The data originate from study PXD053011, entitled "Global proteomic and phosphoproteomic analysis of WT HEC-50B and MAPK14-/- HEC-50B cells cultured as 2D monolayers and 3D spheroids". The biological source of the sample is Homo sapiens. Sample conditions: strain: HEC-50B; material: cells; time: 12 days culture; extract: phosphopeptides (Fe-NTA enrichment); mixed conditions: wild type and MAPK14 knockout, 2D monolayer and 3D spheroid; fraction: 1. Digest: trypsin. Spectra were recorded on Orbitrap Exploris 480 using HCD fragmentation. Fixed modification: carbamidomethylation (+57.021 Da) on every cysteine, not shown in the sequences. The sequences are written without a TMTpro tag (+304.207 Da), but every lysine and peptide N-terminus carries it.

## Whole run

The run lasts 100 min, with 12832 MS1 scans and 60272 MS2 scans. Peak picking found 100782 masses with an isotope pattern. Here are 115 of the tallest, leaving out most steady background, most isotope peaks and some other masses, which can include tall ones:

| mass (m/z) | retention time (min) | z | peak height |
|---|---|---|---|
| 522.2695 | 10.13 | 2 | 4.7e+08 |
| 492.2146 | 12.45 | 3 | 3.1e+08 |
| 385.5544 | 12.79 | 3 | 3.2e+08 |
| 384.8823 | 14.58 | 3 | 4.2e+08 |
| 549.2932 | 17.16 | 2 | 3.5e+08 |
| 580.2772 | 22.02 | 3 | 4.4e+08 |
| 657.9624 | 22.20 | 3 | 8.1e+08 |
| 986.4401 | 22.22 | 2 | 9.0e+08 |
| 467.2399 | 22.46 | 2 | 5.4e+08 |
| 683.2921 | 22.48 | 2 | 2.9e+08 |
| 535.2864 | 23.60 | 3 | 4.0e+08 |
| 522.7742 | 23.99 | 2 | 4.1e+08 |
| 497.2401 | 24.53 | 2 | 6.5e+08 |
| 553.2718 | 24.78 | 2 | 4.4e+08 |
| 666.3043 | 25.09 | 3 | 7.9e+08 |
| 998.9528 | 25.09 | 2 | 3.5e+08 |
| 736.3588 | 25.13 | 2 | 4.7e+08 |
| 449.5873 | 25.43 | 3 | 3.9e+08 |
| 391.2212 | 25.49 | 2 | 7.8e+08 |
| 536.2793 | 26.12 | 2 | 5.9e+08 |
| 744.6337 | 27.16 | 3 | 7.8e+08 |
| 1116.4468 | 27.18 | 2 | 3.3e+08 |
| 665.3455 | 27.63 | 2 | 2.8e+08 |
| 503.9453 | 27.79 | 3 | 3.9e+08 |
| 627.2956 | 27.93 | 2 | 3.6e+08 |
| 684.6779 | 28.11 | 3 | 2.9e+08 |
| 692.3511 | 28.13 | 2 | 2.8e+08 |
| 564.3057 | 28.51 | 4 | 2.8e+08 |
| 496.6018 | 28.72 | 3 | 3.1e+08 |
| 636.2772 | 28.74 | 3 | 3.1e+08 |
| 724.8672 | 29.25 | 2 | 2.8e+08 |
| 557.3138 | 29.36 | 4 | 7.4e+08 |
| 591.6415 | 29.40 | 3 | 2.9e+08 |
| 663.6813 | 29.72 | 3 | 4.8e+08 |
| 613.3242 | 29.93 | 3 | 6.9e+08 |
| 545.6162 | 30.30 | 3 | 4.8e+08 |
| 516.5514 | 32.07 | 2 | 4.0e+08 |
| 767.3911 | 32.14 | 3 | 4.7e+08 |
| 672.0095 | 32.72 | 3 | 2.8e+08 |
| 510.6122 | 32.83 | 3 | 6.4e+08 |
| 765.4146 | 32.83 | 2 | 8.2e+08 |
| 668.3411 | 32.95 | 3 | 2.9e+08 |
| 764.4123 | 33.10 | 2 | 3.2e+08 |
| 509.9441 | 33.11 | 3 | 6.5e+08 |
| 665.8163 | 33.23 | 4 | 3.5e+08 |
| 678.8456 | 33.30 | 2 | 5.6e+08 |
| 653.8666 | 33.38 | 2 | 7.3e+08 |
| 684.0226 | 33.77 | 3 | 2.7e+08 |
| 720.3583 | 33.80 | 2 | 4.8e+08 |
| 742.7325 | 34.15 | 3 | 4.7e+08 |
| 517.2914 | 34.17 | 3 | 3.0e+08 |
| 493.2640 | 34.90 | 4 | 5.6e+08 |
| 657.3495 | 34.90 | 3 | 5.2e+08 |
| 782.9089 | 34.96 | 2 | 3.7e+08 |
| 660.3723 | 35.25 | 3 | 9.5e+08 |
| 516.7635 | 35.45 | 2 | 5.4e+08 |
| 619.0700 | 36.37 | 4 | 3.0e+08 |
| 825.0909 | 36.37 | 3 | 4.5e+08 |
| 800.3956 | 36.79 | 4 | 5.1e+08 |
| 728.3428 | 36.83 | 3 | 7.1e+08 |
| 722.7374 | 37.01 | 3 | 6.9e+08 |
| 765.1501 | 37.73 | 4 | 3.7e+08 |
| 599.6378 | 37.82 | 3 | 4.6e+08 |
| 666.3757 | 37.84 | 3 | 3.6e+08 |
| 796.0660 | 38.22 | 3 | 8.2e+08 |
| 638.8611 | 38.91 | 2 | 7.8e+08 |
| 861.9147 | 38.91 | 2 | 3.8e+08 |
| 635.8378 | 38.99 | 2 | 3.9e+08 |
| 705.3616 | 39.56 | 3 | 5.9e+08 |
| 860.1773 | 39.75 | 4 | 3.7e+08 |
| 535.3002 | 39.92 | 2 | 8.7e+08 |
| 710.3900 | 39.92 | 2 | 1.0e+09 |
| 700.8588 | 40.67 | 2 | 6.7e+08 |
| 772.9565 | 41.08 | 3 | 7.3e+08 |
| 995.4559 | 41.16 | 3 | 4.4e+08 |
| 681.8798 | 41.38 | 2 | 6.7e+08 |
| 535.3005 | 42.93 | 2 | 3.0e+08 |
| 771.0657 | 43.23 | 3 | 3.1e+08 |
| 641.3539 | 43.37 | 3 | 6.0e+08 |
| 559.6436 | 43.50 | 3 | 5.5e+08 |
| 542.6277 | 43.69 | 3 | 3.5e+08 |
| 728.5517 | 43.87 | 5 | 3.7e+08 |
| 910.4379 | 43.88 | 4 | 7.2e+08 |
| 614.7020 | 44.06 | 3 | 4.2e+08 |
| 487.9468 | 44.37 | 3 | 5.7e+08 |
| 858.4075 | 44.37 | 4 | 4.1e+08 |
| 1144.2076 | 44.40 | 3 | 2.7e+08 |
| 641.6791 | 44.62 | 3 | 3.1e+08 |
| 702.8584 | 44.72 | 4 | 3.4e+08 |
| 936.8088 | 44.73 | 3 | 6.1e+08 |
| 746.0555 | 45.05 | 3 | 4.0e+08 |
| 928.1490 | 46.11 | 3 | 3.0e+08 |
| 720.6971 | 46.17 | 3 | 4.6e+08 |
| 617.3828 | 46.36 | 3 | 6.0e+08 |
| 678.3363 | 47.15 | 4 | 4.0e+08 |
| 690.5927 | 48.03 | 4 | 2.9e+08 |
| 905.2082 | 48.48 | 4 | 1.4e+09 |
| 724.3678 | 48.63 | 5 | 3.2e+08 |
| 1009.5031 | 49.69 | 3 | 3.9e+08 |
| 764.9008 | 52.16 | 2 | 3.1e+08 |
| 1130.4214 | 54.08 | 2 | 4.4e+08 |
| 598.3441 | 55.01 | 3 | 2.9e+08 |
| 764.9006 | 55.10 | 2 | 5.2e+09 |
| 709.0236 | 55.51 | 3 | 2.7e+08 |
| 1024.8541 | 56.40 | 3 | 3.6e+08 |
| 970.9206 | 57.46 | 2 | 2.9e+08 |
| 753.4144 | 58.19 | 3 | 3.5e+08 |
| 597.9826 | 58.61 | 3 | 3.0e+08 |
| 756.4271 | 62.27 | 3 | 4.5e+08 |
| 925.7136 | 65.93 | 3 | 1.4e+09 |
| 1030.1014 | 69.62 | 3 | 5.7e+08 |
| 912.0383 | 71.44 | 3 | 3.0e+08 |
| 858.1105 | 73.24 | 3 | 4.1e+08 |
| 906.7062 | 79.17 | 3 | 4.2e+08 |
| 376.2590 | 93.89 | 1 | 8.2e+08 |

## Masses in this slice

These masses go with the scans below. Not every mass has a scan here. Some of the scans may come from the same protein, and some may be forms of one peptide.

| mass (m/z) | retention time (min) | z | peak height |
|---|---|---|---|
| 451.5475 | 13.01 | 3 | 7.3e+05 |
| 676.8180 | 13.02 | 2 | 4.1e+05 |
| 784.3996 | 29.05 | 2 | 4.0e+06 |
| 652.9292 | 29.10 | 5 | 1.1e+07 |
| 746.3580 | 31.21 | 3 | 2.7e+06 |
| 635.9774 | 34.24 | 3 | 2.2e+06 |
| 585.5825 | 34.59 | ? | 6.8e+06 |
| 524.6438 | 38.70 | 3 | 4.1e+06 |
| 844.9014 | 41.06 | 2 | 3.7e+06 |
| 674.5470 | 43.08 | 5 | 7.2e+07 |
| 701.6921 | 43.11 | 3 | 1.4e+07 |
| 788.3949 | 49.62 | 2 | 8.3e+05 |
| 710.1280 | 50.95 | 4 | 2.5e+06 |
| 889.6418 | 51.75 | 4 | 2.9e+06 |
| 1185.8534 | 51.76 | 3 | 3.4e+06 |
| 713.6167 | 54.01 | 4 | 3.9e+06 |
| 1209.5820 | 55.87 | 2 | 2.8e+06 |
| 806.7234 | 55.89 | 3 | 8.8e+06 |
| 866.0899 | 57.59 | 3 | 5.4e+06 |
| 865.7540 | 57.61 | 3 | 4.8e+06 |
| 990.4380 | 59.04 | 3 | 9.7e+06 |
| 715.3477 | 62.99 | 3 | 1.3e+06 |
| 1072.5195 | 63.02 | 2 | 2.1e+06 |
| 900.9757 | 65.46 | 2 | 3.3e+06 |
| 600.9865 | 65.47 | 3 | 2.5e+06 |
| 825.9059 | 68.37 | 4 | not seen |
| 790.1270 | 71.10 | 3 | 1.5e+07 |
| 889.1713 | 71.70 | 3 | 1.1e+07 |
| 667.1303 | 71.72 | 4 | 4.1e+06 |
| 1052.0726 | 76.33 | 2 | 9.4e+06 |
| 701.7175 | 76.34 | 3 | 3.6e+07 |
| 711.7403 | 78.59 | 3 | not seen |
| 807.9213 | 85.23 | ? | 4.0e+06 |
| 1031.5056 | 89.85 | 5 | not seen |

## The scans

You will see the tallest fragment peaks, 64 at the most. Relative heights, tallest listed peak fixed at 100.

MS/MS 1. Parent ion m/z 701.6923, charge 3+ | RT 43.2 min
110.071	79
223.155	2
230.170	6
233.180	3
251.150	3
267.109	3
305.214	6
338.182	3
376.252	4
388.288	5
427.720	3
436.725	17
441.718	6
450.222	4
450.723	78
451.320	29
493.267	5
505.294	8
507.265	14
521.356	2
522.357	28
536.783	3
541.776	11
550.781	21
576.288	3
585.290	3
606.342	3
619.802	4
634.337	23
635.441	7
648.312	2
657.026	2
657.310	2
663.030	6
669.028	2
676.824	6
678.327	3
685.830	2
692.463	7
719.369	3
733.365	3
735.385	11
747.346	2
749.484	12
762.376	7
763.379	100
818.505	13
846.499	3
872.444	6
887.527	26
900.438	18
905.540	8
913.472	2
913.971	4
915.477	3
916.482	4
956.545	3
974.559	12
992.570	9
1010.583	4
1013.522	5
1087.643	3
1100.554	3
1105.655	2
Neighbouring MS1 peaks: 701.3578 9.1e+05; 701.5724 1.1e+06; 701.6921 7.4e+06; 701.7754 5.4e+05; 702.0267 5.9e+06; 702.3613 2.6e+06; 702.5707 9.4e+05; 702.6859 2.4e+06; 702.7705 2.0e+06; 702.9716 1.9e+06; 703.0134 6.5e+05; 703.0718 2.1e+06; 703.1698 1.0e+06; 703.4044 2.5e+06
Matched peaks: 451.32 [y1] | 522.36 [y2] | 635.44 [y3] | 692.46 [y4] | 749.48 [y5] | 916.48 [y6] | 376.25 [b1] | 505.29 [b2] | 634.34 [b3] | 763.38 [b4] | 900.44 [b5] | 450.72 [b5 2+] | 1013.52 [b6] | 507.27 [b6 2+] | 1100.55 [b7] | 550.78 [b7 2+] | 818.51 [y6-H3PO4] | 905.54 [y7-H3PO4] | 992.57 [y8-H3PO4] | 1105.66 [y9-H3PO4] | 441.72 [b5-H2O 2+] | 541.78 [b7-H2O 2+] | 585.29 [b8-H2O 2+] | 685.83 [b11-H3PO4 2+] | 606.34 [a3] | 735.39 [a4] | 872.44 [a5] | 669.03 [parent-H3PO4 3+] | 223.16 [int. HL-CO] | 251.15 [int. HL] | 267.11 [int. EH] | 338.18 [int. HLS] | 110.07 [imm H] | 305.21 [tag ion]
Potential peptides:
  AEEEHLSSS[+79.9663]GGLAK (80%)
  AEEEHLSS[+79.9663]SGGLAK (20%)
These differ only in where the modification sits.
Protein: Rho GTPase-activating protein 29 (ARHGAP29, Q52LW3)

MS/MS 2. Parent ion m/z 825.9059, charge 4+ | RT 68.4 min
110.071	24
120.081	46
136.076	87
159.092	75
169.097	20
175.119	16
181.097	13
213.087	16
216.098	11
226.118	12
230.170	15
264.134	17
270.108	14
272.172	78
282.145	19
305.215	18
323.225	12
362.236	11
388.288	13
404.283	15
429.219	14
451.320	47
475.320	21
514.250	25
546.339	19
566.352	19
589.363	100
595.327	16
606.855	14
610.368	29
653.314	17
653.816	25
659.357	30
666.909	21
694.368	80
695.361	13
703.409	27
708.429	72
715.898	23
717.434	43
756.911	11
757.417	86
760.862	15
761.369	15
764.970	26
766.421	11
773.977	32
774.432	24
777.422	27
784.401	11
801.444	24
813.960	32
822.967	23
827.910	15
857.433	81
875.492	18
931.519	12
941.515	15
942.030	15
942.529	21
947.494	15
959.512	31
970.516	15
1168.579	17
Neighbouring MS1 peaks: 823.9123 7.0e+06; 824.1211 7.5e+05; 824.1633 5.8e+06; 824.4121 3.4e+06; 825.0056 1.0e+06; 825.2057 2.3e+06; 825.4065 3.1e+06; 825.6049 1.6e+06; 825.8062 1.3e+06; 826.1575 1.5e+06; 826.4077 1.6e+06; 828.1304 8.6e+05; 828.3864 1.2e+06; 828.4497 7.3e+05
Matched peaks: 451.32 [y1] | 566.35 [y2] | 703.41 [y3] | 875.49 [y5] | 694.37 [b4] | 857.43 [b5] | 970.52 [b6] | 757.42 [y4-NH3] | 1168.58 [b8-H2O] | 110.07 [imm H] | 120.08 [imm F] | 136.08 [imm Y] | 159.09 [imm W] | 305.22 [tag ion]
Potential peptides:
  SSSQYIESFWQSSQSQNFTAHDK (90%)
Protein: Torsin-1A-interacting protein 1 (TOR1AIP1, Q5JTV8)

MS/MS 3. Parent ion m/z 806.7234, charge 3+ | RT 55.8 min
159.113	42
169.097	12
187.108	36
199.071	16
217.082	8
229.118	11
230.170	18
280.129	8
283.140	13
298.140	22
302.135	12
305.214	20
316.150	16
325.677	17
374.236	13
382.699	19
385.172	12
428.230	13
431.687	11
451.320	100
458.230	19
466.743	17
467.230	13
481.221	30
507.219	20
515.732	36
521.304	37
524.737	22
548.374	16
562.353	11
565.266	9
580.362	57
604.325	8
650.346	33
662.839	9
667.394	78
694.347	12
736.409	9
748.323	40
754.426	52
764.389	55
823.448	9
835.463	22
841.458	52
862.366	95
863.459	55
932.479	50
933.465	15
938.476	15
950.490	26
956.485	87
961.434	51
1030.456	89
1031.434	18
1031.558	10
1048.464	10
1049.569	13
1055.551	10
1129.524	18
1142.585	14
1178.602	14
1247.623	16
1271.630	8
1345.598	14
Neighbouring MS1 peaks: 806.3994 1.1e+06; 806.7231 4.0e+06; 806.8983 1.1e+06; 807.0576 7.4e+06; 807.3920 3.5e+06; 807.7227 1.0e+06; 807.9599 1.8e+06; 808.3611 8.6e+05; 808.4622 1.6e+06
Matched peaks: 451.32 [y1] | 580.36 [y2] | 667.39 [y3] | 754.43 [y4] | 841.46 [y5] | 956.49 [y6] | 1055.55 [y7] | 1142.59 [y8] | 1271.63 [y9] | 748.32 [b3] | 862.37 [b4] | 961.43 [b5] | 1048.46 [b6] | 562.35 [y2-H2O] | 736.41 [y4-H2O] | 823.45 [y5-H2O] | 938.48 [y6-H2O] | 521.30 [b2-H3PO4] | 650.35 [b3-H3PO4] | 764.39 [b4-H3PO4] | 863.46 [b5-H3PO4] | 950.49 [b6-H3PO4] | 1030.46 [b6-H2O] | 1031.43 [b6-NH3] | 1129.52 [b7-H2O] | 1178.60 [b8-H3PO4] | 1345.60 [b9-H2O] | 159.11 [int. VS-CO] | 169.10 [int. VS-H2O] | 187.11 [int. VS] | 199.07 [int. ES-H2O] | 217.08 [int. ES] | 229.12 [int. VE] | 298.14 [int. SVE-H2O] | 302.14 [int. SVD] | 316.15 [int. SVE] | 305.21 [tag ion]
Potential peptides:
  S[+79.9663]FENVSVESVDSSSEK (99%)
Protein: Rho GTPase-activating protein 29 (ARHGAP29, Q52LW3)

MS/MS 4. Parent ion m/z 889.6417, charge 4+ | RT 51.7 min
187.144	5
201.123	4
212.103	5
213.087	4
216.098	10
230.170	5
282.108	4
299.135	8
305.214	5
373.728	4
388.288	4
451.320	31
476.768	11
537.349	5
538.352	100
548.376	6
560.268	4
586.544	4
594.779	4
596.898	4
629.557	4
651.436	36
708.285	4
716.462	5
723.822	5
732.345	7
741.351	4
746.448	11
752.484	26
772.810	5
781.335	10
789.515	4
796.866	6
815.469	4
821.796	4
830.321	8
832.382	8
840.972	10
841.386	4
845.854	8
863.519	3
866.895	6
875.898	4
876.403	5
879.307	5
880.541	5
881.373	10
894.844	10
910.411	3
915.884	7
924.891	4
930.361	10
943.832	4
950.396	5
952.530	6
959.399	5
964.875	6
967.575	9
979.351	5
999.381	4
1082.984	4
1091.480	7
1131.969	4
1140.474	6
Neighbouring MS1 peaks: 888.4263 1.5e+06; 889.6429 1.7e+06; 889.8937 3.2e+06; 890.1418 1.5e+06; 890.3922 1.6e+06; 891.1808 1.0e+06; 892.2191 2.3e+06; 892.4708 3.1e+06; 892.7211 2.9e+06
Matched peaks: 451.32 [y1] | 538.35 [y2] | 651.44 [y3] | 752.48 [y4] | 880.54 [y5] | 967.58 [y6] | 746.45 [b4] | 373.73 [b4 2+] | 821.80 [b10 2+] | 879.31 [b11 2+] | 586.54 [b11 3+] | 943.83 [b12 2+] | 629.56 [b12 3+] | 979.35 [b13 2+] | 863.52 [y5-NH3] | 815.47 [b5-H3PO4] | 952.53 [b6-H3PO4] | 476.77 [b6-H3PO4 2+] | 560.27 [b7-H3PO4 2+] | 708.29 [b9-H3PO4 2+] | 772.81 [b10-H3PO4 2+] | 830.32 [b11-H3PO4 2+] | 894.84 [b12-H3PO4 2+] | 930.36 [b13-H3PO4 2+] | 201.12 [int. LS] | 216.10 [int. SQ] | 305.21 [tag ion]
Potential peptides:
  GLRDS[+79.9663]HS[+79.9663]S[+79.9663]EEDEASSQTDLSQTISK (95%)
Protein: Torsin-1A-interacting protein 1 (TOR1AIP1, Q5JTV8)

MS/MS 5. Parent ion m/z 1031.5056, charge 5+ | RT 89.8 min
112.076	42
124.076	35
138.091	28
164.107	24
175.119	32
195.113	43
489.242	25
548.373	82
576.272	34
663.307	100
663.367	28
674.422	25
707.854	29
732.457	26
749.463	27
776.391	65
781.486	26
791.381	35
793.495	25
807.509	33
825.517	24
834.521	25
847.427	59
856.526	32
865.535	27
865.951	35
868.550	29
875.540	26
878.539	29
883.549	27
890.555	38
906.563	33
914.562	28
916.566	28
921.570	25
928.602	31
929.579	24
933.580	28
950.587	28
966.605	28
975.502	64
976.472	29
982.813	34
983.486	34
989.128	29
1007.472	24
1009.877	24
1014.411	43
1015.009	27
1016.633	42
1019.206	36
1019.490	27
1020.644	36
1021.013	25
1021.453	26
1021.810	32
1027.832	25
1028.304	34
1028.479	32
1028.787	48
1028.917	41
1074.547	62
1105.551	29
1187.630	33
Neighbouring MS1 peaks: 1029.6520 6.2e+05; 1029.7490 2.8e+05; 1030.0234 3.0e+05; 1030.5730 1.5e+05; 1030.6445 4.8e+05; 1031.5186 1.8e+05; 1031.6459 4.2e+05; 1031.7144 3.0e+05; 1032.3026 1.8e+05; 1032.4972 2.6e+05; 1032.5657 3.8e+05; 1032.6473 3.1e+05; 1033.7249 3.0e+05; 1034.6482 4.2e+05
Matched peaks: 175.12 [y1] | 489.24 [y4] | 576.27 [y5] | 663.31 [y6] | 776.39 [y7] | 847.43 [y8] | 975.50 [y9] | 1074.55 [y10] | 1187.63 [y11] | 663.37 [b4] | 1105.55 [b8]
Potential peptides:
  AASEQQADTS[+79.9663]GGDS[+79.9663]PKDESKPPFSYAQLIVQAISSAQDR picked at isotope +1 (20%)
  AASEQQADTSGGDS[+79.9663]PKDESKPPFS[+79.9663]YAQLIVQAISSAQDR picked at isotope +1 (15%)
  AASEQQADTSGGDS[+79.9663]PKDES[+79.9663]KPPFSYAQLIVQAISSAQDR picked at isotope +1 (15%)
  AASEQQADT[+79.9663]SGGDS[+79.9663]PKDESKPPFSYAQLIVQAISSAQDR picked at isotope +1 (10%)
These differ only in where the modification sits.
Protein: Forkhead box protein K1 (FOXK1, P85037), if the peptide is right

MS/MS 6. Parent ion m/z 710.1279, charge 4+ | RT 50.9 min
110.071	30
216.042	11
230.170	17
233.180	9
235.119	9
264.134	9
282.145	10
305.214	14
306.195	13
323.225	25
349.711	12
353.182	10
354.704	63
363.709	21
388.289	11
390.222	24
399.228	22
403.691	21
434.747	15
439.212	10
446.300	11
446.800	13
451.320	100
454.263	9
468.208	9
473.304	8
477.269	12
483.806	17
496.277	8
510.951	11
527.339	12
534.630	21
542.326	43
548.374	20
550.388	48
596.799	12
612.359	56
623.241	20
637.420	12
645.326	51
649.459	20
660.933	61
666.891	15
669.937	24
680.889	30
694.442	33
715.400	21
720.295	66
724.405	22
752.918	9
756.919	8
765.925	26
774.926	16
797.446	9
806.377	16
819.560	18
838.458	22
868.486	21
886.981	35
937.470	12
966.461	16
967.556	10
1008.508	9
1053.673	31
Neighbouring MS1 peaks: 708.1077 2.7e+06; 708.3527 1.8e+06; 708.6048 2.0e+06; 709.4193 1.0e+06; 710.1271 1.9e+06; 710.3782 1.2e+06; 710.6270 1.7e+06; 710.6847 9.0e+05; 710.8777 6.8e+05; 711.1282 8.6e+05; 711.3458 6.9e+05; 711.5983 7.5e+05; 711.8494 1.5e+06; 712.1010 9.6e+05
Matched peaks: 451.32 [y1] | 550.39 [y2] | 649.46 [y3] | 819.56 [y5] | 1053.67 [y7] | 527.34 [y7 2+] | 838.46 [y13 2+] | 886.98 [y14 2+] | 473.30 [b2] | 966.46 [b7] | 542.33 [b3-H3PO4] | 806.38 [b5-H2O] | 797.45 [b6-H3PO4] | 868.49 [b7-H3PO4] | 967.56 [b8-H3PO4] | 353.18 [int. PPGT] | 468.21 [int. PPGTD] | 623.24 [int. PGTDHD] | 110.07 [imm H] | 305.21 [tag ion]
Potential peptides:
  PAS[+79.9663]PSAAVPPGTDHDPHGLVVK (99%)
Protein: Rho GTPase-activating protein 29 (ARHGAP29, Q52LW3)

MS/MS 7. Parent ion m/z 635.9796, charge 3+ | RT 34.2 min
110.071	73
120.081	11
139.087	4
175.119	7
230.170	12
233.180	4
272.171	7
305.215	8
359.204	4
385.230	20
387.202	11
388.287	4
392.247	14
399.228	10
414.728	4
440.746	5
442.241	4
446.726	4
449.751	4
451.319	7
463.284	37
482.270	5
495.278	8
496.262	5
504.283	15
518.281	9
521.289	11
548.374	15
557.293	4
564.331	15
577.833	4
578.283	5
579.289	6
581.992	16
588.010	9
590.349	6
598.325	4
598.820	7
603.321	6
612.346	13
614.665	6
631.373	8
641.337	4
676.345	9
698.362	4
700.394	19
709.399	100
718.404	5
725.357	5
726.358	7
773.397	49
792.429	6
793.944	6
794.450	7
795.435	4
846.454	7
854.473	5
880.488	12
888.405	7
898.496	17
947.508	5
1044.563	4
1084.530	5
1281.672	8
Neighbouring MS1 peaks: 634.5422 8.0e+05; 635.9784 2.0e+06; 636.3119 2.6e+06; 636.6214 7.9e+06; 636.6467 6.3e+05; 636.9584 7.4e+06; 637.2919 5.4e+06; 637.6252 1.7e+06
Matched peaks: 175.12 [y1] | 272.17 [y2] | 359.20 [y3] | 676.35 [y6] | 773.40 [y7] | 387.20 [y7 2+] | 392.25 [b1] | 463.28 [b2] | 631.37 [b4] | 442.24 [y4-CH4SO] | 612.35 [y6-CH4SO] | 709.40 [y7-CH4SO] | 846.45 [y8-CH4SO] | 446.73 [y8-H2O 2+] | 947.51 [y9-CH4SO] | 1044.56 [y10-CH4SO] | 700.39 [b5-H3PO4] | 898.50 [b7-H3PO4] | 518.28 [b8-H3PO4 2+] | 603.32 [parent-H3PO4 3+] | 110.07 [imm H] | 305.22 [tag ion]
Potential peptides:
  SAPAS[+79.9663]PTHPGLM[+15.9949]SPR (50%)
  SAPASPT[+79.9663]HPGLM[+15.9949]SPR (45%)
These differ only in where the modification sits.
Protein: Forkhead box protein K1 (FOXK1, P85037)

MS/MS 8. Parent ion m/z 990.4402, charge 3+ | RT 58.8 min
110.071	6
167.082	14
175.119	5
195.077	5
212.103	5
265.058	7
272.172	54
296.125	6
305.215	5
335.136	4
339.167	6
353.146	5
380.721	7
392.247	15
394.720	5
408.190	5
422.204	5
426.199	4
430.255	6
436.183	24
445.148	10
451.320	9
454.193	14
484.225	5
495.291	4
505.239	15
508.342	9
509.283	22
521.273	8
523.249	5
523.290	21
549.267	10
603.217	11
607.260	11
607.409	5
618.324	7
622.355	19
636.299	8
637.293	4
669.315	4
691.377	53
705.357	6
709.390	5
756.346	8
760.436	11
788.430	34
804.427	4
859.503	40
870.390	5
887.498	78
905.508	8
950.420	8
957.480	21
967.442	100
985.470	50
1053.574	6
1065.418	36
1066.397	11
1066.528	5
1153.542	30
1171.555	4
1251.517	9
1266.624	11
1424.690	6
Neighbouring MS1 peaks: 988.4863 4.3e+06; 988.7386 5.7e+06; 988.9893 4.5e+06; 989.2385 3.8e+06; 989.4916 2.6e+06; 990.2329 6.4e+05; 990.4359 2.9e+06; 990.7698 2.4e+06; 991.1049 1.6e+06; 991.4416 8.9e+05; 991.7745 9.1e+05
Matched peaks: 175.12 [y1] | 272.17 [y2] | 607.26 [y5] | 1065.42 [y9] | 1251.52 [y11] | 392.25 [b1] | 523.29 [b2] | 622.36 [b3] | 985.47 [b6] | 509.28 [y5-H3PO4] | 669.32 [y6-H3PO4] | 756.35 [y7-H3PO4] | 870.39 [y8-H3PO4] | 967.44 [y9-H3PO4] | 484.23 [y9-H3PO4 2+] | 1153.54 [y11-H3PO4] | 1266.62 [y12-H3PO4] | 1424.69 [y14-H3PO4] | 691.38 [b4-H3PO4] | 788.43 [b5-H3PO4] | 887.50 [b6-H3PO4] | 495.29 [a2] | 957.48 [a6] | 212.10 [int. PN] | 265.06 [int. S[+79.9663]P] | 305.22 [tag ion]
Potential peptides:
  SMVS[+79.9663]PVPS[+79.9663]PTGTISVPNSCPAS[+79.9663]PR (98%)
Protein: Forkhead box protein K1 (FOXK1, P85037)

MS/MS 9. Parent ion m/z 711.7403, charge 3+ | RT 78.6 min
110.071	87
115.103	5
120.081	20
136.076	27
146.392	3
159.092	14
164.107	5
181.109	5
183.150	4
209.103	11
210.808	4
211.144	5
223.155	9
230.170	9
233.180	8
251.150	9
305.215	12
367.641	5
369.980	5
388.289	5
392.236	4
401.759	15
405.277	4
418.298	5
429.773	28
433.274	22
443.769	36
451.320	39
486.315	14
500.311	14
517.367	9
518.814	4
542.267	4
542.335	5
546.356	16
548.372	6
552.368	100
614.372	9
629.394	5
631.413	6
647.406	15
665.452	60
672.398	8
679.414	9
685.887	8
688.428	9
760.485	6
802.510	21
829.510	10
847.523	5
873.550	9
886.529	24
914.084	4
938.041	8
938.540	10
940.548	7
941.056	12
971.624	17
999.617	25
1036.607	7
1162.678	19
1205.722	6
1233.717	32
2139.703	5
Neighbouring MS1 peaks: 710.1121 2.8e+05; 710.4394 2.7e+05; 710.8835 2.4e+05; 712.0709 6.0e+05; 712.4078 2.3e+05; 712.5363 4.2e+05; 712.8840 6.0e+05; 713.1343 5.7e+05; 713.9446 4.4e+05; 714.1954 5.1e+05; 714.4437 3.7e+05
Matched peaks: 451.32 [y1] | 552.37 [y2] | 665.45 [y3] | 802.51 [y4] | 401.76 [y4 2+] | 873.55 [y5] | 1036.61 [y6] | 518.81 [y6 2+] | 433.27 [b1] | 546.36 [b2] | 647.41 [b3] | 760.49 [b4] | 629.39 [b3-H2O] | 829.51 [b5-H3PO4] | 886.53 [b6-H3PO4] | 999.62 [b7-H3PO4] | 1162.68 [b8-H3PO4] | 1233.72 [b9-H3PO4] | 685.89 [b10-H3PO4 2+] | 405.28 [a1] | 181.11 [int. AH-CO] | 209.10 [int. AH] | 223.16 [int. HI-CO] | 251.15 [int. HI] | 110.07 [imm H] | 136.08 [imm Y] | 305.22 [tag ion]
Potential peptides:
  QLTLS[+79.9663]GIYAHITK (99%)
Protein: Forkhead box protein K1 (FOXK1, P85037)

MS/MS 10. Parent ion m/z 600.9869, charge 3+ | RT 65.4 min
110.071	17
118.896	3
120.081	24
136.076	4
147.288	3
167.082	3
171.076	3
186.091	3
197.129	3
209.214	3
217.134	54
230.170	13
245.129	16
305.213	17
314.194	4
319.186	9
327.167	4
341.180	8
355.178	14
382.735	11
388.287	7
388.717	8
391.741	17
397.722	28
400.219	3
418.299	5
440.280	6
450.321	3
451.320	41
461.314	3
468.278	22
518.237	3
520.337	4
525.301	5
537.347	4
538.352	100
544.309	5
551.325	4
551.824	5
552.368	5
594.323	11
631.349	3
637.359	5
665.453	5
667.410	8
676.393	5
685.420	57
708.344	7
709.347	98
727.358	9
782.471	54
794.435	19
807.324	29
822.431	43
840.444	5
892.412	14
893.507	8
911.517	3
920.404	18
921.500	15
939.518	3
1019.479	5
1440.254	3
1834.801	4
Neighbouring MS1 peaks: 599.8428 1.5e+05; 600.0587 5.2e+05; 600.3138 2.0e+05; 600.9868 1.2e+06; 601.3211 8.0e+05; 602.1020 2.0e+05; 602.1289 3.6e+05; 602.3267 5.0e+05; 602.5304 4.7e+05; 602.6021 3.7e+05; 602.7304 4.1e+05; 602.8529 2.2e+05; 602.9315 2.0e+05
Matched peaks: 451.32 [y1] | 538.35 [y2] | 685.42 [y3] | 782.47 [y4] | 391.74 [y4 2+] | 468.28 [b1] | 525.30 [b2] | 807.32 [b4] | 920.40 [b5] | 1019.48 [b6] | 520.34 [y2-H2O] | 667.41 [y3-H2O] | 382.74 [y4-H2O 2+] | 594.32 [b3-H3PO4] | 709.35 [b4-H3PO4] | 822.43 [b5-H3PO4] | 921.50 [b6-H3PO4] | 440.28 [a1] | 892.41 [a5] | 197.13 [int. VP] | 217.13 [int. PF-CO] | 245.13 [int. PF] | 120.08 [imm F] | 136.08 [imm Y] | 305.21 [tag ion]
Potential peptides:
  YGS[+79.9663]DIVPFSK (99%)
Protein: X-ray repair cross-complementing protein 5 (XRCC5, P13010)

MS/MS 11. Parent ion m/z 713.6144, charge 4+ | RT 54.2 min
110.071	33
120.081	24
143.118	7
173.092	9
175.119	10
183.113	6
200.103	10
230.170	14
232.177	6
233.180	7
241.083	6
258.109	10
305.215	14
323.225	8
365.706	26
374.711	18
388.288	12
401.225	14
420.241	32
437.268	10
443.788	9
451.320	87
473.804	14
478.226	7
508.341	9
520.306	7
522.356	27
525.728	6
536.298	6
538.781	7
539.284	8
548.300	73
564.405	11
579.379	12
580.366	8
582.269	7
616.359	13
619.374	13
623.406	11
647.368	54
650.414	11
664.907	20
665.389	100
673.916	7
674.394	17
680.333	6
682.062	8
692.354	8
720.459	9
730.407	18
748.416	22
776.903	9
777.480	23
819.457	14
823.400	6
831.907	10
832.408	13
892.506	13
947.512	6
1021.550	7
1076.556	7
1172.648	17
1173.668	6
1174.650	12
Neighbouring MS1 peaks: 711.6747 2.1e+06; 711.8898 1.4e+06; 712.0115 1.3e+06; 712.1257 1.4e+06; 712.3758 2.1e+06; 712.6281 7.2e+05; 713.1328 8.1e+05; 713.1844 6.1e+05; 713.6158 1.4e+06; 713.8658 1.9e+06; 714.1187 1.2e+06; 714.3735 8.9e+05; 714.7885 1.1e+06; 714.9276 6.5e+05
Matched peaks: 451.32 [y1] | 522.36 [y2] | 623.41 [y3] | 720.46 [y4] | 777.48 [y5] | 892.51 [y6] | 1021.55 [y7] | 831.91 [y12 2+] | 420.24 [b1] | 548.30 [b2] | 647.37 [b3] | 748.42 [b4] | 819.46 [b5] | 947.51 [b6] | 1076.56 [b7] | 823.40 [y12-NH3 2+] | 730.41 [b4-H2O] | 520.31 [a2] | 619.37 [a3] | 173.09 [int. TA] | 200.10 [int. AQ] | 258.11 [int. QE] | 110.07 [imm H] | 120.08 [imm F] | 305.22 [tag ion] | 832.41 [y12 2+ iso1]
Potential peptides:
  DQVTAQEIFQDNHEDGPTAK (99%)
Protein: X-ray repair cross-complementing protein 5 (XRCC5, P13010)

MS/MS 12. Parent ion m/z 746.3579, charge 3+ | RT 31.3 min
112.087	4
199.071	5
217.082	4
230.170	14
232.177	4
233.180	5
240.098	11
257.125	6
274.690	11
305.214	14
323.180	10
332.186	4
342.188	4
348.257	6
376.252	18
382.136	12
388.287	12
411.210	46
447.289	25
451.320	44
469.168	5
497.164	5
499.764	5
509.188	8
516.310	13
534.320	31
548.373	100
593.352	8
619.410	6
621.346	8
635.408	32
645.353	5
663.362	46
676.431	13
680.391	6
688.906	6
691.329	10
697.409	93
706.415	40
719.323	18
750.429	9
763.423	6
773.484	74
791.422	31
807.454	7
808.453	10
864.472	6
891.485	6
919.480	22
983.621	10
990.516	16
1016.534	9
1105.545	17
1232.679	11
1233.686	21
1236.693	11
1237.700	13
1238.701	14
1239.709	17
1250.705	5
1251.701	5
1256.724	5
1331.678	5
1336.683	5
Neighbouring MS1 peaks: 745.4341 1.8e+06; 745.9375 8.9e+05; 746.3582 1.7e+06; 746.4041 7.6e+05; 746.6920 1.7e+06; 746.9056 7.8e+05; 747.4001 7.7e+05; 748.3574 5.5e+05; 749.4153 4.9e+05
Matched peaks: 451.32 [y1] | 548.37 [y2] | 274.69 [y2 2+] | 635.41 [y3] | 750.43 [y4] | 807.45 [y5] | 864.47 [y6] | 376.25 [b1] | 447.29 [b2] | 534.32 [b3] | 663.36 [b4] | 791.42 [b5] | 919.48 [b6] | 990.52 [b7] | 1105.55 [b8] | 516.31 [b3-H2O] | 645.35 [b4-H2O] | 348.26 [a1] | 763.42 [a5] | 891.49 [a6] | 199.07 [int. SE-H2O] | 217.08 [int. SE] | 257.13 [int. QQ] | 305.21 [tag ion]
Potential peptides:
  AASEQQADTS[+79.9663]GGDSPK (65%)
  AASEQQADT[+79.9663]SGGDSPK (30%)
These differ only in where the modification sits.
Protein: Forkhead box protein K1 (FOXK1, P85037)

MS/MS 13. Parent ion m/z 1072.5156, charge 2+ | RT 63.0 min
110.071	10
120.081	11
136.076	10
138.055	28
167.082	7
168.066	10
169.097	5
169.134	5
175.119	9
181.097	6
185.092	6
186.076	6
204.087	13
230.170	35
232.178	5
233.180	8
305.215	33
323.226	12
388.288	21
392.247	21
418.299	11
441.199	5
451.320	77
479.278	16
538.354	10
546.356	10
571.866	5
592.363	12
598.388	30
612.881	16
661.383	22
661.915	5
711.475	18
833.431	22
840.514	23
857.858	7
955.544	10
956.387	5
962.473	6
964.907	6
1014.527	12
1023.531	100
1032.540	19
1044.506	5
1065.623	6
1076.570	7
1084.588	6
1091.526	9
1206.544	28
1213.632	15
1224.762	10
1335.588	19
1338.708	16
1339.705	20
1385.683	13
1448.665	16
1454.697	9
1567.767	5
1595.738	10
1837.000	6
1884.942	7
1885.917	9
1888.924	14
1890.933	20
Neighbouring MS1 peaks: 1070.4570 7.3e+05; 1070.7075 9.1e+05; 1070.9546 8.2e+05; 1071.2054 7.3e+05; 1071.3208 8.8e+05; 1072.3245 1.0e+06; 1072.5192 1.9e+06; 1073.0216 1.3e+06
Matched peaks: 451.32 [y1] | 598.39 [y2] | 711.48 [y3] | 840.51 [y4] | 955.54 [y5] | 1084.59 [y6] | 1213.63 [y7] | 1385.68 [y9] | 392.25 [b1] | 479.28 [b2] | 592.36 [b3] | 1454.70 [y10-H3PO4] | 1567.77 [y11-H3PO4] | 661.38 [b4-H3PO4] | 833.43 [b6-H3PO4] | 962.47 [b7-H3PO4] | 1091.53 [b8-H3PO4] | 1206.54 [b9-H3PO4] | 1335.59 [b10-H3PO4] | 1448.67 [b11-H3PO4] | 1595.74 [b12-H3PO4] | 1023.53 [parent-H3PO4 2+] | 120.08 [imm F] | 305.22 [tag ion]
Potential peptides:
  SSLS[+79.9663]GDEEDELFK (99%)
Protein: FK506-binding protein 15 (FKBP15, Q5T1M5)

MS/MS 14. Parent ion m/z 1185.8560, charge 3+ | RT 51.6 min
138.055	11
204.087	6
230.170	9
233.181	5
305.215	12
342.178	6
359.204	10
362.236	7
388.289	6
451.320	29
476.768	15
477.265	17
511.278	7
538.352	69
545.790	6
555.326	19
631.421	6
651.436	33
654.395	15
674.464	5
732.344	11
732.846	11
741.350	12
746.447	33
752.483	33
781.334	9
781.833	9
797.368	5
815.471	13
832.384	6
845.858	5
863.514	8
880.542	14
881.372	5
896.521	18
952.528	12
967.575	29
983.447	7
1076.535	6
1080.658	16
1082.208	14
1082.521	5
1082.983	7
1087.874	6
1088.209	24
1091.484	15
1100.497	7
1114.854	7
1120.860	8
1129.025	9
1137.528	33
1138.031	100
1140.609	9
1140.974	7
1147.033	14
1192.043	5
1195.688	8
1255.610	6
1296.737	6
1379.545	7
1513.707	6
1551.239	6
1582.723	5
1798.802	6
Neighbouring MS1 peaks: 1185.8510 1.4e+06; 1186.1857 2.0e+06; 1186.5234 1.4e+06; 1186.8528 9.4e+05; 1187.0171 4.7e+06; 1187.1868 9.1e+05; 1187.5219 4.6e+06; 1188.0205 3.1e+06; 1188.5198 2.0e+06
Matched peaks: 451.32 [y1] | 538.35 [y2] | 651.44 [y3] | 752.48 [y4] | 880.54 [y5] | 967.58 [y6] | 1080.66 [y7] | 1195.69 [y8] | 1296.74 [y9] | 362.24 [b1] | 631.42 [b3] | 746.45 [b4] | 1137.53 [b7] | 863.51 [y5-NH3] | 815.47 [b5-H3PO4] | 952.53 [b6-H3PO4] | 476.77 [b6-H3PO4 2+] | 305.22 [tag ion]
Potential peptides:
  GLRDS[+79.9663]HSS[+79.9663]EEDEAS[+79.9663]SQTDLSQTISK (25%)
  GLRDS[+79.9663]HSS[+79.9663]EEDEASS[+79.9663]QTDLSQTISK (20%)
  GLRDS[+79.9663]HSSEEDEAS[+79.9663]S[+79.9663]QTDLSQTISK (20%)
  GLRDS[+79.9663]HS[+79.9663]S[+79.9663]EEDEASSQTDLSQTISK (10%)
These differ only in where the modification sits.
Protein: Torsin-1A-interacting protein 1 (TOR1AIP1, Q5JTV8), if the peptide is right

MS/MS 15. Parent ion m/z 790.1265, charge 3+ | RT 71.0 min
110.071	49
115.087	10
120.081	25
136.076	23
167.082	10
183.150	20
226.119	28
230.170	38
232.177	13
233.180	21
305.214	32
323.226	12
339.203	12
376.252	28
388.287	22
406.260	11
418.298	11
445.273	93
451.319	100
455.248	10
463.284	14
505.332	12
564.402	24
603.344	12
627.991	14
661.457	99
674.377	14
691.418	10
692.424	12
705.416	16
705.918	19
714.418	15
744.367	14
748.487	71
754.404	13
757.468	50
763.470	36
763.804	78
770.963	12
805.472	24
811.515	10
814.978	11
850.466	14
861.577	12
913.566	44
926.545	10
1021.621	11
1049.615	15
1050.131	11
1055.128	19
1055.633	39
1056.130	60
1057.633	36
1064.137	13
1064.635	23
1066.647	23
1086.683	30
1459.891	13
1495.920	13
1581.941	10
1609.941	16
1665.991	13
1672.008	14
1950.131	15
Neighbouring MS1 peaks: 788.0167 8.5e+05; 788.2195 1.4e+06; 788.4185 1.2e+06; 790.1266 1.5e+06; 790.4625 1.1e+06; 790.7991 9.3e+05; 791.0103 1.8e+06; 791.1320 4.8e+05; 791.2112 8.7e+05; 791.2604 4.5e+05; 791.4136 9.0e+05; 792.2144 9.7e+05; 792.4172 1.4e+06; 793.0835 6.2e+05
Matched peaks: 451.32 [y1] | 564.40 [y2] | 661.46 [y3] | 748.49 [y4] | 861.58 [y5] | 1086.68 [y7] | 1459.89 [y10] | 913.57 [y13 2+] | 376.25 [b1] | 455.25 [b5 2+] | 754.40 [b10 2+] | 445.27 [b2-H3PO4] | 811.52 [b5-H3PO4] | 406.26 [b5-H3PO4 2+] | 705.42 [b10-H3PO4 2+] | 1609.94 [b12-H3PO4] | 805.47 [b12-H3PO4 2+] | 757.47 [parent-H3PO4 3+] | 226.12 [int. PQ] | 339.20 [int. PQI] | 136.08 [imm Y] | 305.21 [tag ion] | 705.92 [b10-H3PO4 2+ iso1]
Potential peptides:
  AS[+79.9663]PLRPLYPQISPLK (99%)
Protein: Forkhead box protein K1 (FOXK1, P85037)

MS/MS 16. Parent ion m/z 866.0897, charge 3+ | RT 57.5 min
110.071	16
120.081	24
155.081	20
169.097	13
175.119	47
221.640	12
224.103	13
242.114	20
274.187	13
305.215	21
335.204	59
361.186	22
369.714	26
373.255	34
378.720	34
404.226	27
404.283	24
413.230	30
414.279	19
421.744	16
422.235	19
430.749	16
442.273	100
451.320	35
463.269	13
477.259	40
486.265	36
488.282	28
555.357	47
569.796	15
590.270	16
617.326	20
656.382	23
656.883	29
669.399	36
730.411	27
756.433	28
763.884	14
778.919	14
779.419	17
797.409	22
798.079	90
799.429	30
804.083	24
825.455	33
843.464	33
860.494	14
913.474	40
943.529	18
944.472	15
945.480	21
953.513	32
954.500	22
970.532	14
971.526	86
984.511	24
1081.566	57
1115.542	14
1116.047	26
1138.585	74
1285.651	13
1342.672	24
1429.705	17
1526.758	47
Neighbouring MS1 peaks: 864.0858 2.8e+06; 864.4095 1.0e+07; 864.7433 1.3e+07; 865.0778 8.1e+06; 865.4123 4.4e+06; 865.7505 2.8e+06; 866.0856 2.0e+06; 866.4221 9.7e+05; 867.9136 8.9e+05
Matched peaks: 175.12 [y1] | 274.19 [y2] | 373.26 [y3] | 488.28 [y4] | 617.33 [y5] | 730.41 [y6] | 590.27 [y10 2+] | 442.27 [b1] | 221.64 [b1 2+] | 555.36 [b2] | 669.40 [b3] | 335.20 [b3 2+] | 756.43 [b4] | 378.72 [b4 2+] | 843.46 [b5] | 422.24 [b5 2+] | 971.53 [b6] | 486.27 [b6 2+] | 799.43 [y7-H3PO4] | 913.47 [y8-H3PO4] | 984.51 [y9-H3PO4] | 1081.57 [y10-H3PO4] | 1285.65 [y12-H3PO4] | 1429.71 [y14-H3PO4] | 1526.76 [y15-H3PO4] | 763.88 [y15-H3PO4 2+] | 369.71 [b4-H2O 2+] | 825.46 [b5-H2O] | 413.23 [b5-H2O 2+] | 953.51 [b6-H2O] | 954.50 [b6-NH3] | 477.26 [b6-H2O 2+] | 1138.59 [b8-NH3] | 569.80 [b8-NH3 2+] | 1342.67 [b10-NH3] | 414.28 [a1] | 943.53 [a6] | 155.08 [int. GP] | 169.10 [int. PA] | 224.10 [int. PSG-H2O] | 242.11 [int. PSG] | 110.07 [imm H] | 120.08 [imm F] | 305.22 [tag ion]
Potential peptides:
  HLNSSQPSGFGPANS[+79.9663]LEDVVR picked at isotope +1 (99%)
Protein: Rho GTPase-activating protein 29 (ARHGAP29, Q52LW3)

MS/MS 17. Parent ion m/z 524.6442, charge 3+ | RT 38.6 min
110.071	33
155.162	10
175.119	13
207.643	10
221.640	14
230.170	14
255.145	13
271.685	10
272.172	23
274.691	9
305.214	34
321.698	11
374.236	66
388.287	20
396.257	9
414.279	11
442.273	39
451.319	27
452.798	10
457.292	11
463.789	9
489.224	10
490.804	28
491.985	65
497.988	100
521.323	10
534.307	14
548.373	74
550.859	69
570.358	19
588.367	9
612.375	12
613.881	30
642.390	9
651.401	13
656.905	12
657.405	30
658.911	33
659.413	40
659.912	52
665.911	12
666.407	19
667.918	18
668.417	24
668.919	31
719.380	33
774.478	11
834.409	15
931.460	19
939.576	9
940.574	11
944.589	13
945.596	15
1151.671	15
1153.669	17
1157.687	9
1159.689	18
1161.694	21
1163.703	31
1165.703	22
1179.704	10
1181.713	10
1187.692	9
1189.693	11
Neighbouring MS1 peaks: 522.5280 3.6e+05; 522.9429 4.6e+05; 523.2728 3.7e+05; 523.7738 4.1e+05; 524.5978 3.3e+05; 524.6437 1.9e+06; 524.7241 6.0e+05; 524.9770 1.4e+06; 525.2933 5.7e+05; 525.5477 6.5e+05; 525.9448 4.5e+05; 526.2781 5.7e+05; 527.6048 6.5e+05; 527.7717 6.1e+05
Matched peaks: 175.12 [y1] | 272.17 [y2] | 452.80 [y5 2+] | 550.86 [y7 2+] | 255.15 [y2-NH3] | 570.36 [b3-H3PO4] | 491.99 [parent-H3PO4 3+] | 305.21 [tag ion]
Potential peptides:
  S[+79.9663]PVKTVPR (90%)
Protein: Protein TASOR 2 (TASOR2, Q5VWN6)

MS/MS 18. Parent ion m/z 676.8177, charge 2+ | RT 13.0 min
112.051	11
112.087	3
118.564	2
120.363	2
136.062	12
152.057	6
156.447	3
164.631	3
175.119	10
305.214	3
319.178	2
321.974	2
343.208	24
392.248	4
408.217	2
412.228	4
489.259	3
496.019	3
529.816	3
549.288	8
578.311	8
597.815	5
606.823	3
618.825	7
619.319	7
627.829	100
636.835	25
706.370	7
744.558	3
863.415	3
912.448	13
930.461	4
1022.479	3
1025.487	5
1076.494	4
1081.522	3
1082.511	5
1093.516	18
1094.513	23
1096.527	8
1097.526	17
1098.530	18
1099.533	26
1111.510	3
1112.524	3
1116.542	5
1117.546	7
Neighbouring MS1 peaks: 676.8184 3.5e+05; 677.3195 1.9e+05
Matched peaks: 175.12 [y1] | 343.21 [y3] | 392.25 [b1] | 578.31 [b3] | 706.37 [b4] | 412.23 [y4-H3PO4] | 549.29 [y5-H3PO4] | 863.42 [y8-H3PO4] | 912.45 [b6-H3PO4] | 627.83 [parent-H3PO4 2+] | 112.09 [imm R-NH3] | 305.21 [tag ion]
Potential peptides:
  SGEQHS[+79.9663]PAR (99%)
Protein: Coiled-coil domain-containing protein 92 (CCDC92, Q53HC0)

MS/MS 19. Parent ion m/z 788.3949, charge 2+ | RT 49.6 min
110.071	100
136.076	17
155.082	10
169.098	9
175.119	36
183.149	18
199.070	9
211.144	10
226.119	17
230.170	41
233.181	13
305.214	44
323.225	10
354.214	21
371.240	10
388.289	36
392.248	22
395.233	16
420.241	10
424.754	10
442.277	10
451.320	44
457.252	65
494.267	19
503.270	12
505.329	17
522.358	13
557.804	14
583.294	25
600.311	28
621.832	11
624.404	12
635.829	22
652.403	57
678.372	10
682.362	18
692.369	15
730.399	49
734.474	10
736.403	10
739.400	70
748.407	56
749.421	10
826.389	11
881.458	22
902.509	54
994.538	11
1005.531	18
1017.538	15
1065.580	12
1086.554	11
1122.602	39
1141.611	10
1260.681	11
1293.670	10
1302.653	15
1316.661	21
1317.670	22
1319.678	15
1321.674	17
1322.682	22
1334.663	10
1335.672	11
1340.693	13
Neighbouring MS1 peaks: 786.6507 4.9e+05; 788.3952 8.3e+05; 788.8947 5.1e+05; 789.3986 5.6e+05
Matched peaks: 175.12 [y1] | 371.24 [y3] | 442.28 [y4] | 902.51 [y8] | 1017.54 [y9] | 392.25 [b1] | 354.21 [y3-NH3] | 1086.55 [y10-H3PO4] | 826.39 [b5-H3PO4] | 739.40 [parent-H3PO4 2+] | 136.08 [imm Y] | 305.21 [tag ion]
Potential peptides:
  SS[+79.9663]DSYPLAPVR (90%)
Protein: Rho GTPase-activating protein 29 (ARHGAP29, Q52LW3)

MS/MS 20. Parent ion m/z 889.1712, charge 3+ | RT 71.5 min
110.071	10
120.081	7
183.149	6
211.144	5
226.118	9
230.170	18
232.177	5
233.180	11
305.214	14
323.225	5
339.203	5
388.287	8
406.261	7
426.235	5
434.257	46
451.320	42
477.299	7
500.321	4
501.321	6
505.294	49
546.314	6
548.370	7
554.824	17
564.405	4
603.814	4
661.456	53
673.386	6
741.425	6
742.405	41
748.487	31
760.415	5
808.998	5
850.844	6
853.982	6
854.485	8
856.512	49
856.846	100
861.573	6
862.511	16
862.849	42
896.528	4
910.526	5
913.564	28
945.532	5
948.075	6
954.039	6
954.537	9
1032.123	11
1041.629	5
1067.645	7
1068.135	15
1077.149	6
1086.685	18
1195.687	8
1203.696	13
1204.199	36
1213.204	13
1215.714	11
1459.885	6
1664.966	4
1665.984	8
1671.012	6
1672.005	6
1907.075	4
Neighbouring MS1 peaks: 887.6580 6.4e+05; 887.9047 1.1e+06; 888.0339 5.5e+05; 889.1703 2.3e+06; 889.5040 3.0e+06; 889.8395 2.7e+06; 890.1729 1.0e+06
Relative to scan 15, this peptide measures about 297.13 Da heavier. Shared peaks include that scan's y1, y2, y3, y4, y5, y7, y10 and y13 2+. Moved by the same mass, divided by the ion's charge: scan 15's b1 to 673.39 (b4 here), b5 2+ to 603.81 (b8 2+ here).
Matched peaks: 451.32 [y1] | 564.41 [y2] | 661.46 [y3] | 748.49 [y4] | 861.57 [y5] | 1086.69 [y7] | 1459.89 [y10] | 913.56 [y13 2+] | 434.26 [b1] | 505.29 [b2] | 673.39 [b4] | 603.81 [b8 2+] | 948.08 [y14-H3PO4 2+] | 1032.12 [y16-H3PO4 2+] | 1067.65 [y17-H3PO4 2+] | 742.41 [b5-H3PO4] | 554.82 [b8-H3PO4 2+] | 741.43 [b11-H3PO4 2+] | 853.98 [b13-H3PO4 2+] | 910.53 [b14-H3PO4 2+] | 1907.08 [b15-H3PO4] | 954.04 [b15-H3PO4 2+] | 406.26 [a1] | 477.30 [a2] | 856.51 [parent-H3PO4 3+] | 183.15 [int. PL-CO] | 211.14 [int. PL] | 226.12 [int. PQ] | 339.20 [int. PQI] | 426.24 [int. PQIS] | 305.21 [tag ion] | 854.49 [b13-H3PO4 2+ iso1] | 856.85 [parent-H3PO4 3+ iso1] | 954.54 [b15-H3PO4 2+ iso1]
Potential peptides:
  EAPAS[+79.9663]PLRPLYPQISPLK (99%)
Protein: Forkhead box protein K1 (FOXK1, P85037)

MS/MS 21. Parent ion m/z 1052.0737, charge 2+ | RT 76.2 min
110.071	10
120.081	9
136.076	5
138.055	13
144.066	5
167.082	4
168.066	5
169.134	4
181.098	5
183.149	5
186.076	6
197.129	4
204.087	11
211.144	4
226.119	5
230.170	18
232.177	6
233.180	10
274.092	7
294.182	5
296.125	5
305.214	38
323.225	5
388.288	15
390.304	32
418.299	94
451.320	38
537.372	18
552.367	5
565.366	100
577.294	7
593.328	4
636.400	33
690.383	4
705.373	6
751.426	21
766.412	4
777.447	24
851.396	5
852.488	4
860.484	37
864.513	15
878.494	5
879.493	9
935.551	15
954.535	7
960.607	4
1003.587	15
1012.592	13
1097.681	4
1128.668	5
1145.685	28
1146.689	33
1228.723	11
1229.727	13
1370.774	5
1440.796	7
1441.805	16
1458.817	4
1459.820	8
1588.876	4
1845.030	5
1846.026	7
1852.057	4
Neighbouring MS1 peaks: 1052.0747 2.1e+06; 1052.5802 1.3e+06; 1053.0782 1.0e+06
Matched peaks: 451.32 [y1] | 636.40 [y3] | 751.43 [y4] | 864.51 [y5] | 935.55 [y6] | 1145.69 [y8] | 418.30 [b1] | 565.37 [b2] | 777.45 [b4] | 1128.67 [y8-NH3] | 1228.72 [y9-H3PO4] | 860.48 [b5-H3PO4] | 1440.80 [b11-H3PO4] | 390.30 [a1] | 537.37 [a2] | 183.15 [int. PL-CO] | 211.14 [int. PL] | 120.08 [imm F] | 305.21 [tag ion] | 1146.69 [y8 iso1] | 1229.73 [y9-H3PO4 iso1]
Potential peptides:
  LFPDT[+79.9663]PLALDANK (99%)
Protein: Interleukin enhancer-binding factor 3 (ILF3, Q12906)

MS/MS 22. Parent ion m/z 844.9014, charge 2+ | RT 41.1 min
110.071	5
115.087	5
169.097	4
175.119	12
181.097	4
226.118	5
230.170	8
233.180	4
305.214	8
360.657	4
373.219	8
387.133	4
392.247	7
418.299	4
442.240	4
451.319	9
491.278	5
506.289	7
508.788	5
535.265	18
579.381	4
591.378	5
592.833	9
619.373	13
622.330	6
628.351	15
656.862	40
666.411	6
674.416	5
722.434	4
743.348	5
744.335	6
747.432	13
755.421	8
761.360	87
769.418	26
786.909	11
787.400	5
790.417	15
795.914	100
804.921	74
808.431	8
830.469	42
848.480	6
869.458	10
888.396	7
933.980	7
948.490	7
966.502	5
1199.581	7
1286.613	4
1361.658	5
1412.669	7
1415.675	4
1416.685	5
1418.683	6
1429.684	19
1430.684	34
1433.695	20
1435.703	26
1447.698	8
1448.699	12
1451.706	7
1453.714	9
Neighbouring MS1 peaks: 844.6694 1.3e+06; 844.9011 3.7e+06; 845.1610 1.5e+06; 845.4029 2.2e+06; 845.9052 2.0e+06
Matched peaks: 175.12 [y1] | 535.27 [y4] | 761.36 [y6] | 392.25 [b1] | 506.29 [b3] | 619.37 [b4] | 747.43 [b5] | 743.35 [y6-H2O] | 744.34 [y6-NH3] | 1199.58 [y11-H3PO4] | 830.47 [b6-H3PO4] | 591.38 [a4] | 795.91 [parent-H3PO4 2+] | 387.13 [int. PEC] | 305.21 [tag ion]
Potential peptides:
  SGGLQT[+79.9663]PECLSR (99%)
Protein: Forkhead box protein K1 (FOXK1, P85037)

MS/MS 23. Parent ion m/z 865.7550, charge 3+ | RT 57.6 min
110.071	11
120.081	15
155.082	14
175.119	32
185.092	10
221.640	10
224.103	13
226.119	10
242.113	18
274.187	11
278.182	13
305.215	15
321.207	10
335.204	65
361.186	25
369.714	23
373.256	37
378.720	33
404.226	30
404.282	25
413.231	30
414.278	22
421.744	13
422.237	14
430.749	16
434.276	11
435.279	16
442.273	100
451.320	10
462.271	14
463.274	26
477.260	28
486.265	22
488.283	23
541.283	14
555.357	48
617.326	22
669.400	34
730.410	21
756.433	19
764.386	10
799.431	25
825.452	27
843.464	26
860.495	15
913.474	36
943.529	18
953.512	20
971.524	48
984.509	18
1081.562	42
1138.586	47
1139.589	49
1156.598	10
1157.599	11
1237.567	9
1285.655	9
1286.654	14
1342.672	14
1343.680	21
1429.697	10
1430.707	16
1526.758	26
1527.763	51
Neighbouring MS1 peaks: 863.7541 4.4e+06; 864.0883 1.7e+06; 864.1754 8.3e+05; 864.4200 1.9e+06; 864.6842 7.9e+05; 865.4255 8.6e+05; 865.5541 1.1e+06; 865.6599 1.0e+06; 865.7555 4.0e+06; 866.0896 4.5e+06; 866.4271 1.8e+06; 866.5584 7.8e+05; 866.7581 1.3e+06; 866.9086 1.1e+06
Matched peaks: 175.12 [y1] | 274.19 [y2] | 373.26 [y3] | 488.28 [y4] | 617.33 [y5] | 730.41 [y6] | 442.27 [b1] | 221.64 [b1 2+] | 555.36 [b2] | 278.18 [b2 2+] | 669.40 [b3] | 335.20 [b3 2+] | 756.43 [b4] | 378.72 [b4 2+] | 843.46 [b5] | 422.24 [b5 2+] | 971.52 [b6] | 486.27 [b6 2+] | 799.43 [y7-H3PO4] | 913.47 [y8-H3PO4] | 984.51 [y9-H3PO4] | 1081.56 [y10-H3PO4] | 541.28 [y10-H3PO4 2+] | 1285.66 [y12-H3PO4] | 1429.70 [y14-H3PO4] | 1526.76 [y15-H3PO4] | 369.71 [b4-H2O 2+] | 825.45 [b5-H2O] | 413.23 [b5-H2O 2+] | 953.51 [b6-H2O] | 477.26 [b6-H2O 2+] | 1138.59 [b8-NH3] | 1342.67 [b10-NH3] | 414.28 [a1] | 943.53 [a6] | 155.08 [int. GP] | 185.09 [int. PS] | 224.10 [int. PSG-H2O] | 226.12 [int. QP] | 242.11 [int. PSG] | 110.07 [imm H] | 120.08 [imm F] | 305.22 [tag ion] | 1139.59 [b8-NH3 iso1] | 1286.65 [y12-H3PO4 iso1] | 1343.68 [b10-NH3 iso1] | 1430.71 [y14-H3PO4 iso1]
Potential peptides:
  HLNSSQPSGFGPANS[+79.9663]LEDVVR (99%)
Protein: Rho GTPase-activating protein 29 (ARHGAP29, Q52LW3)

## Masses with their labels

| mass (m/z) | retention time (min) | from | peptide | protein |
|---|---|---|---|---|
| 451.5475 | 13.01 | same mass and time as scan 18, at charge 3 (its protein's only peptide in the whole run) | SGEQHS[+79.9663]PAR | CCDC92 (rests on one peptide) |
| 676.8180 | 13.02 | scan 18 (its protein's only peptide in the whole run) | SGEQHS[+79.9663]PAR | CCDC92 (rests on one peptide) |
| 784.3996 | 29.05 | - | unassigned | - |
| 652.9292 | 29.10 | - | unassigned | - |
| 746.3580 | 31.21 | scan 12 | AASEQQADTS[+79.9663]GGDSPK (site uncertain) | FOXK1 |
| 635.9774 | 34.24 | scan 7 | SAPAS[+79.9663]PTHPGLM[+15.9949]SPR (site uncertain) | FOXK1 |
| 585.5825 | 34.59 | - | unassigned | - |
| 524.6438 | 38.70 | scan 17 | S[+79.9663]PVKTVPR | TASOR2 |
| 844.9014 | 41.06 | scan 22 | SGGLQT[+79.9663]PECLSR | FOXK1 |
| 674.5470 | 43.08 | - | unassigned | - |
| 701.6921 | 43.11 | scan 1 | AEEEHLSSS[+79.9663]GGLAK (site uncertain) | ARHGAP29 |
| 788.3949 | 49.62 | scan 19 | SS[+79.9663]DSYPLAPVR | ARHGAP29 |
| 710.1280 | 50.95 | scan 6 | PAS[+79.9663]PSAAVPPGTDHDPHGLVVK | ARHGAP29 |
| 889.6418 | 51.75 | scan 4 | GLRDS[+79.9663]HS[+79.9663]S[+79.9663]EEDEASSQTDLSQTISK | TOR1AIP1 |
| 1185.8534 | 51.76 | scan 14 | GLRDS[+79.9663]HSS[+79.9663]EEDEAS[+79.9663]SQTDLSQTISK (only a guess) | TOR1AIP1, if the peptide is right |
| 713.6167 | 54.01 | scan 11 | DQVTAQEIFQDNHEDGPTAK | XRCC5 |
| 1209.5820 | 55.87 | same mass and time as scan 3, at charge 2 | S[+79.9663]FENVSVESVDSSSEK | ARHGAP29 |
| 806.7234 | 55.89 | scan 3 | S[+79.9663]FENVSVESVDSSSEK | ARHGAP29 |
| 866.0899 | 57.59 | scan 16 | HLNSSQPSGFGPANS[+79.9663]LEDVVR picked at isotope +1 | ARHGAP29 |
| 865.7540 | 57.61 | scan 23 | HLNSSQPSGFGPANS[+79.9663]LEDVVR | ARHGAP29 |
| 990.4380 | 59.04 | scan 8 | SMVS[+79.9663]PVPS[+79.9663]PTGTISVPNSCPAS[+79.9663]PR | FOXK1 |
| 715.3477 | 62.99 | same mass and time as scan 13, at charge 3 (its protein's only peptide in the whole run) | SSLS[+79.9663]GDEEDELFK | FKBP15 (rests on one peptide) |
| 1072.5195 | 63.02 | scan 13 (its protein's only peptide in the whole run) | SSLS[+79.9663]GDEEDELFK | FKBP15 (rests on one peptide) |
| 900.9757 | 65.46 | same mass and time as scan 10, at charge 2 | YGS[+79.9663]DIVPFSK | XRCC5 |
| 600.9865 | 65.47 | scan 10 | YGS[+79.9663]DIVPFSK | XRCC5 |
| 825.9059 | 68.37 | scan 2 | SSSQYIESFWQSSQSQNFTAHDK | TOR1AIP1 |
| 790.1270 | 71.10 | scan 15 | AS[+79.9663]PLRPLYPQISPLK | FOXK1 |
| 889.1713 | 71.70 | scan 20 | EAPAS[+79.9663]PLRPLYPQISPLK | FOXK1 |
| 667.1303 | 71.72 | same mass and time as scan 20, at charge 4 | EAPAS[+79.9663]PLRPLYPQISPLK | FOXK1 |
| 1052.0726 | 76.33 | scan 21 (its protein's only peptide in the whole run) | LFPDT[+79.9663]PLALDANK | ILF3 (rests on one peptide) |
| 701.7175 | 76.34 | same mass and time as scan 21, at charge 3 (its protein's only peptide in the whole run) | LFPDT[+79.9663]PLALDANK | ILF3 (rests on one peptide) |
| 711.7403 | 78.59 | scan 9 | QLTLS[+79.9663]GIYAHITK | FOXK1 |
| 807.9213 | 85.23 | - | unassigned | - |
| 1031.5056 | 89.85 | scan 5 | AASEQQADTS[+79.9663]GGDS[+79.9663]PKDESKPPFSYAQLIVQAISSAQDR picked at isotope +1 (only a guess) | FOXK1, if the peptide is right |

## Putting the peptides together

- Scans 1, 3, 6, 16, 19 and 23: 5 peptides of Rho GTPase-activating protein 29 (ARHGAP29, Q52LW3). These scans cover residues 171-186, 349-362, 485-505, 1143-1153 and 1183-1204 of its 1261 residues.
- Scans 2 and 4: 2 peptides of Torsin-1A-interacting protein 1 (TOR1AIP1, Q5JTV8). These scans cover residues 150-174 and 252-274 of its 583 residues. Scan 14 may belong here too.
- Scans 7, 8, 9, 12, 15, 20 and 22: 7 peptides of Forkhead box protein K1 (FOXK1, P85037). These scans cover residues 209-226, 236-259, 286-301, 325-337 and 416-442 of its 733 residues. Scan 5 may belong here too.
- Scans 10 and 11: 2 peptides of X-ray repair cross-complementing protein 5 (XRCC5, P13010). These scans cover residues 316-325 and 546-565 of its 732 residues.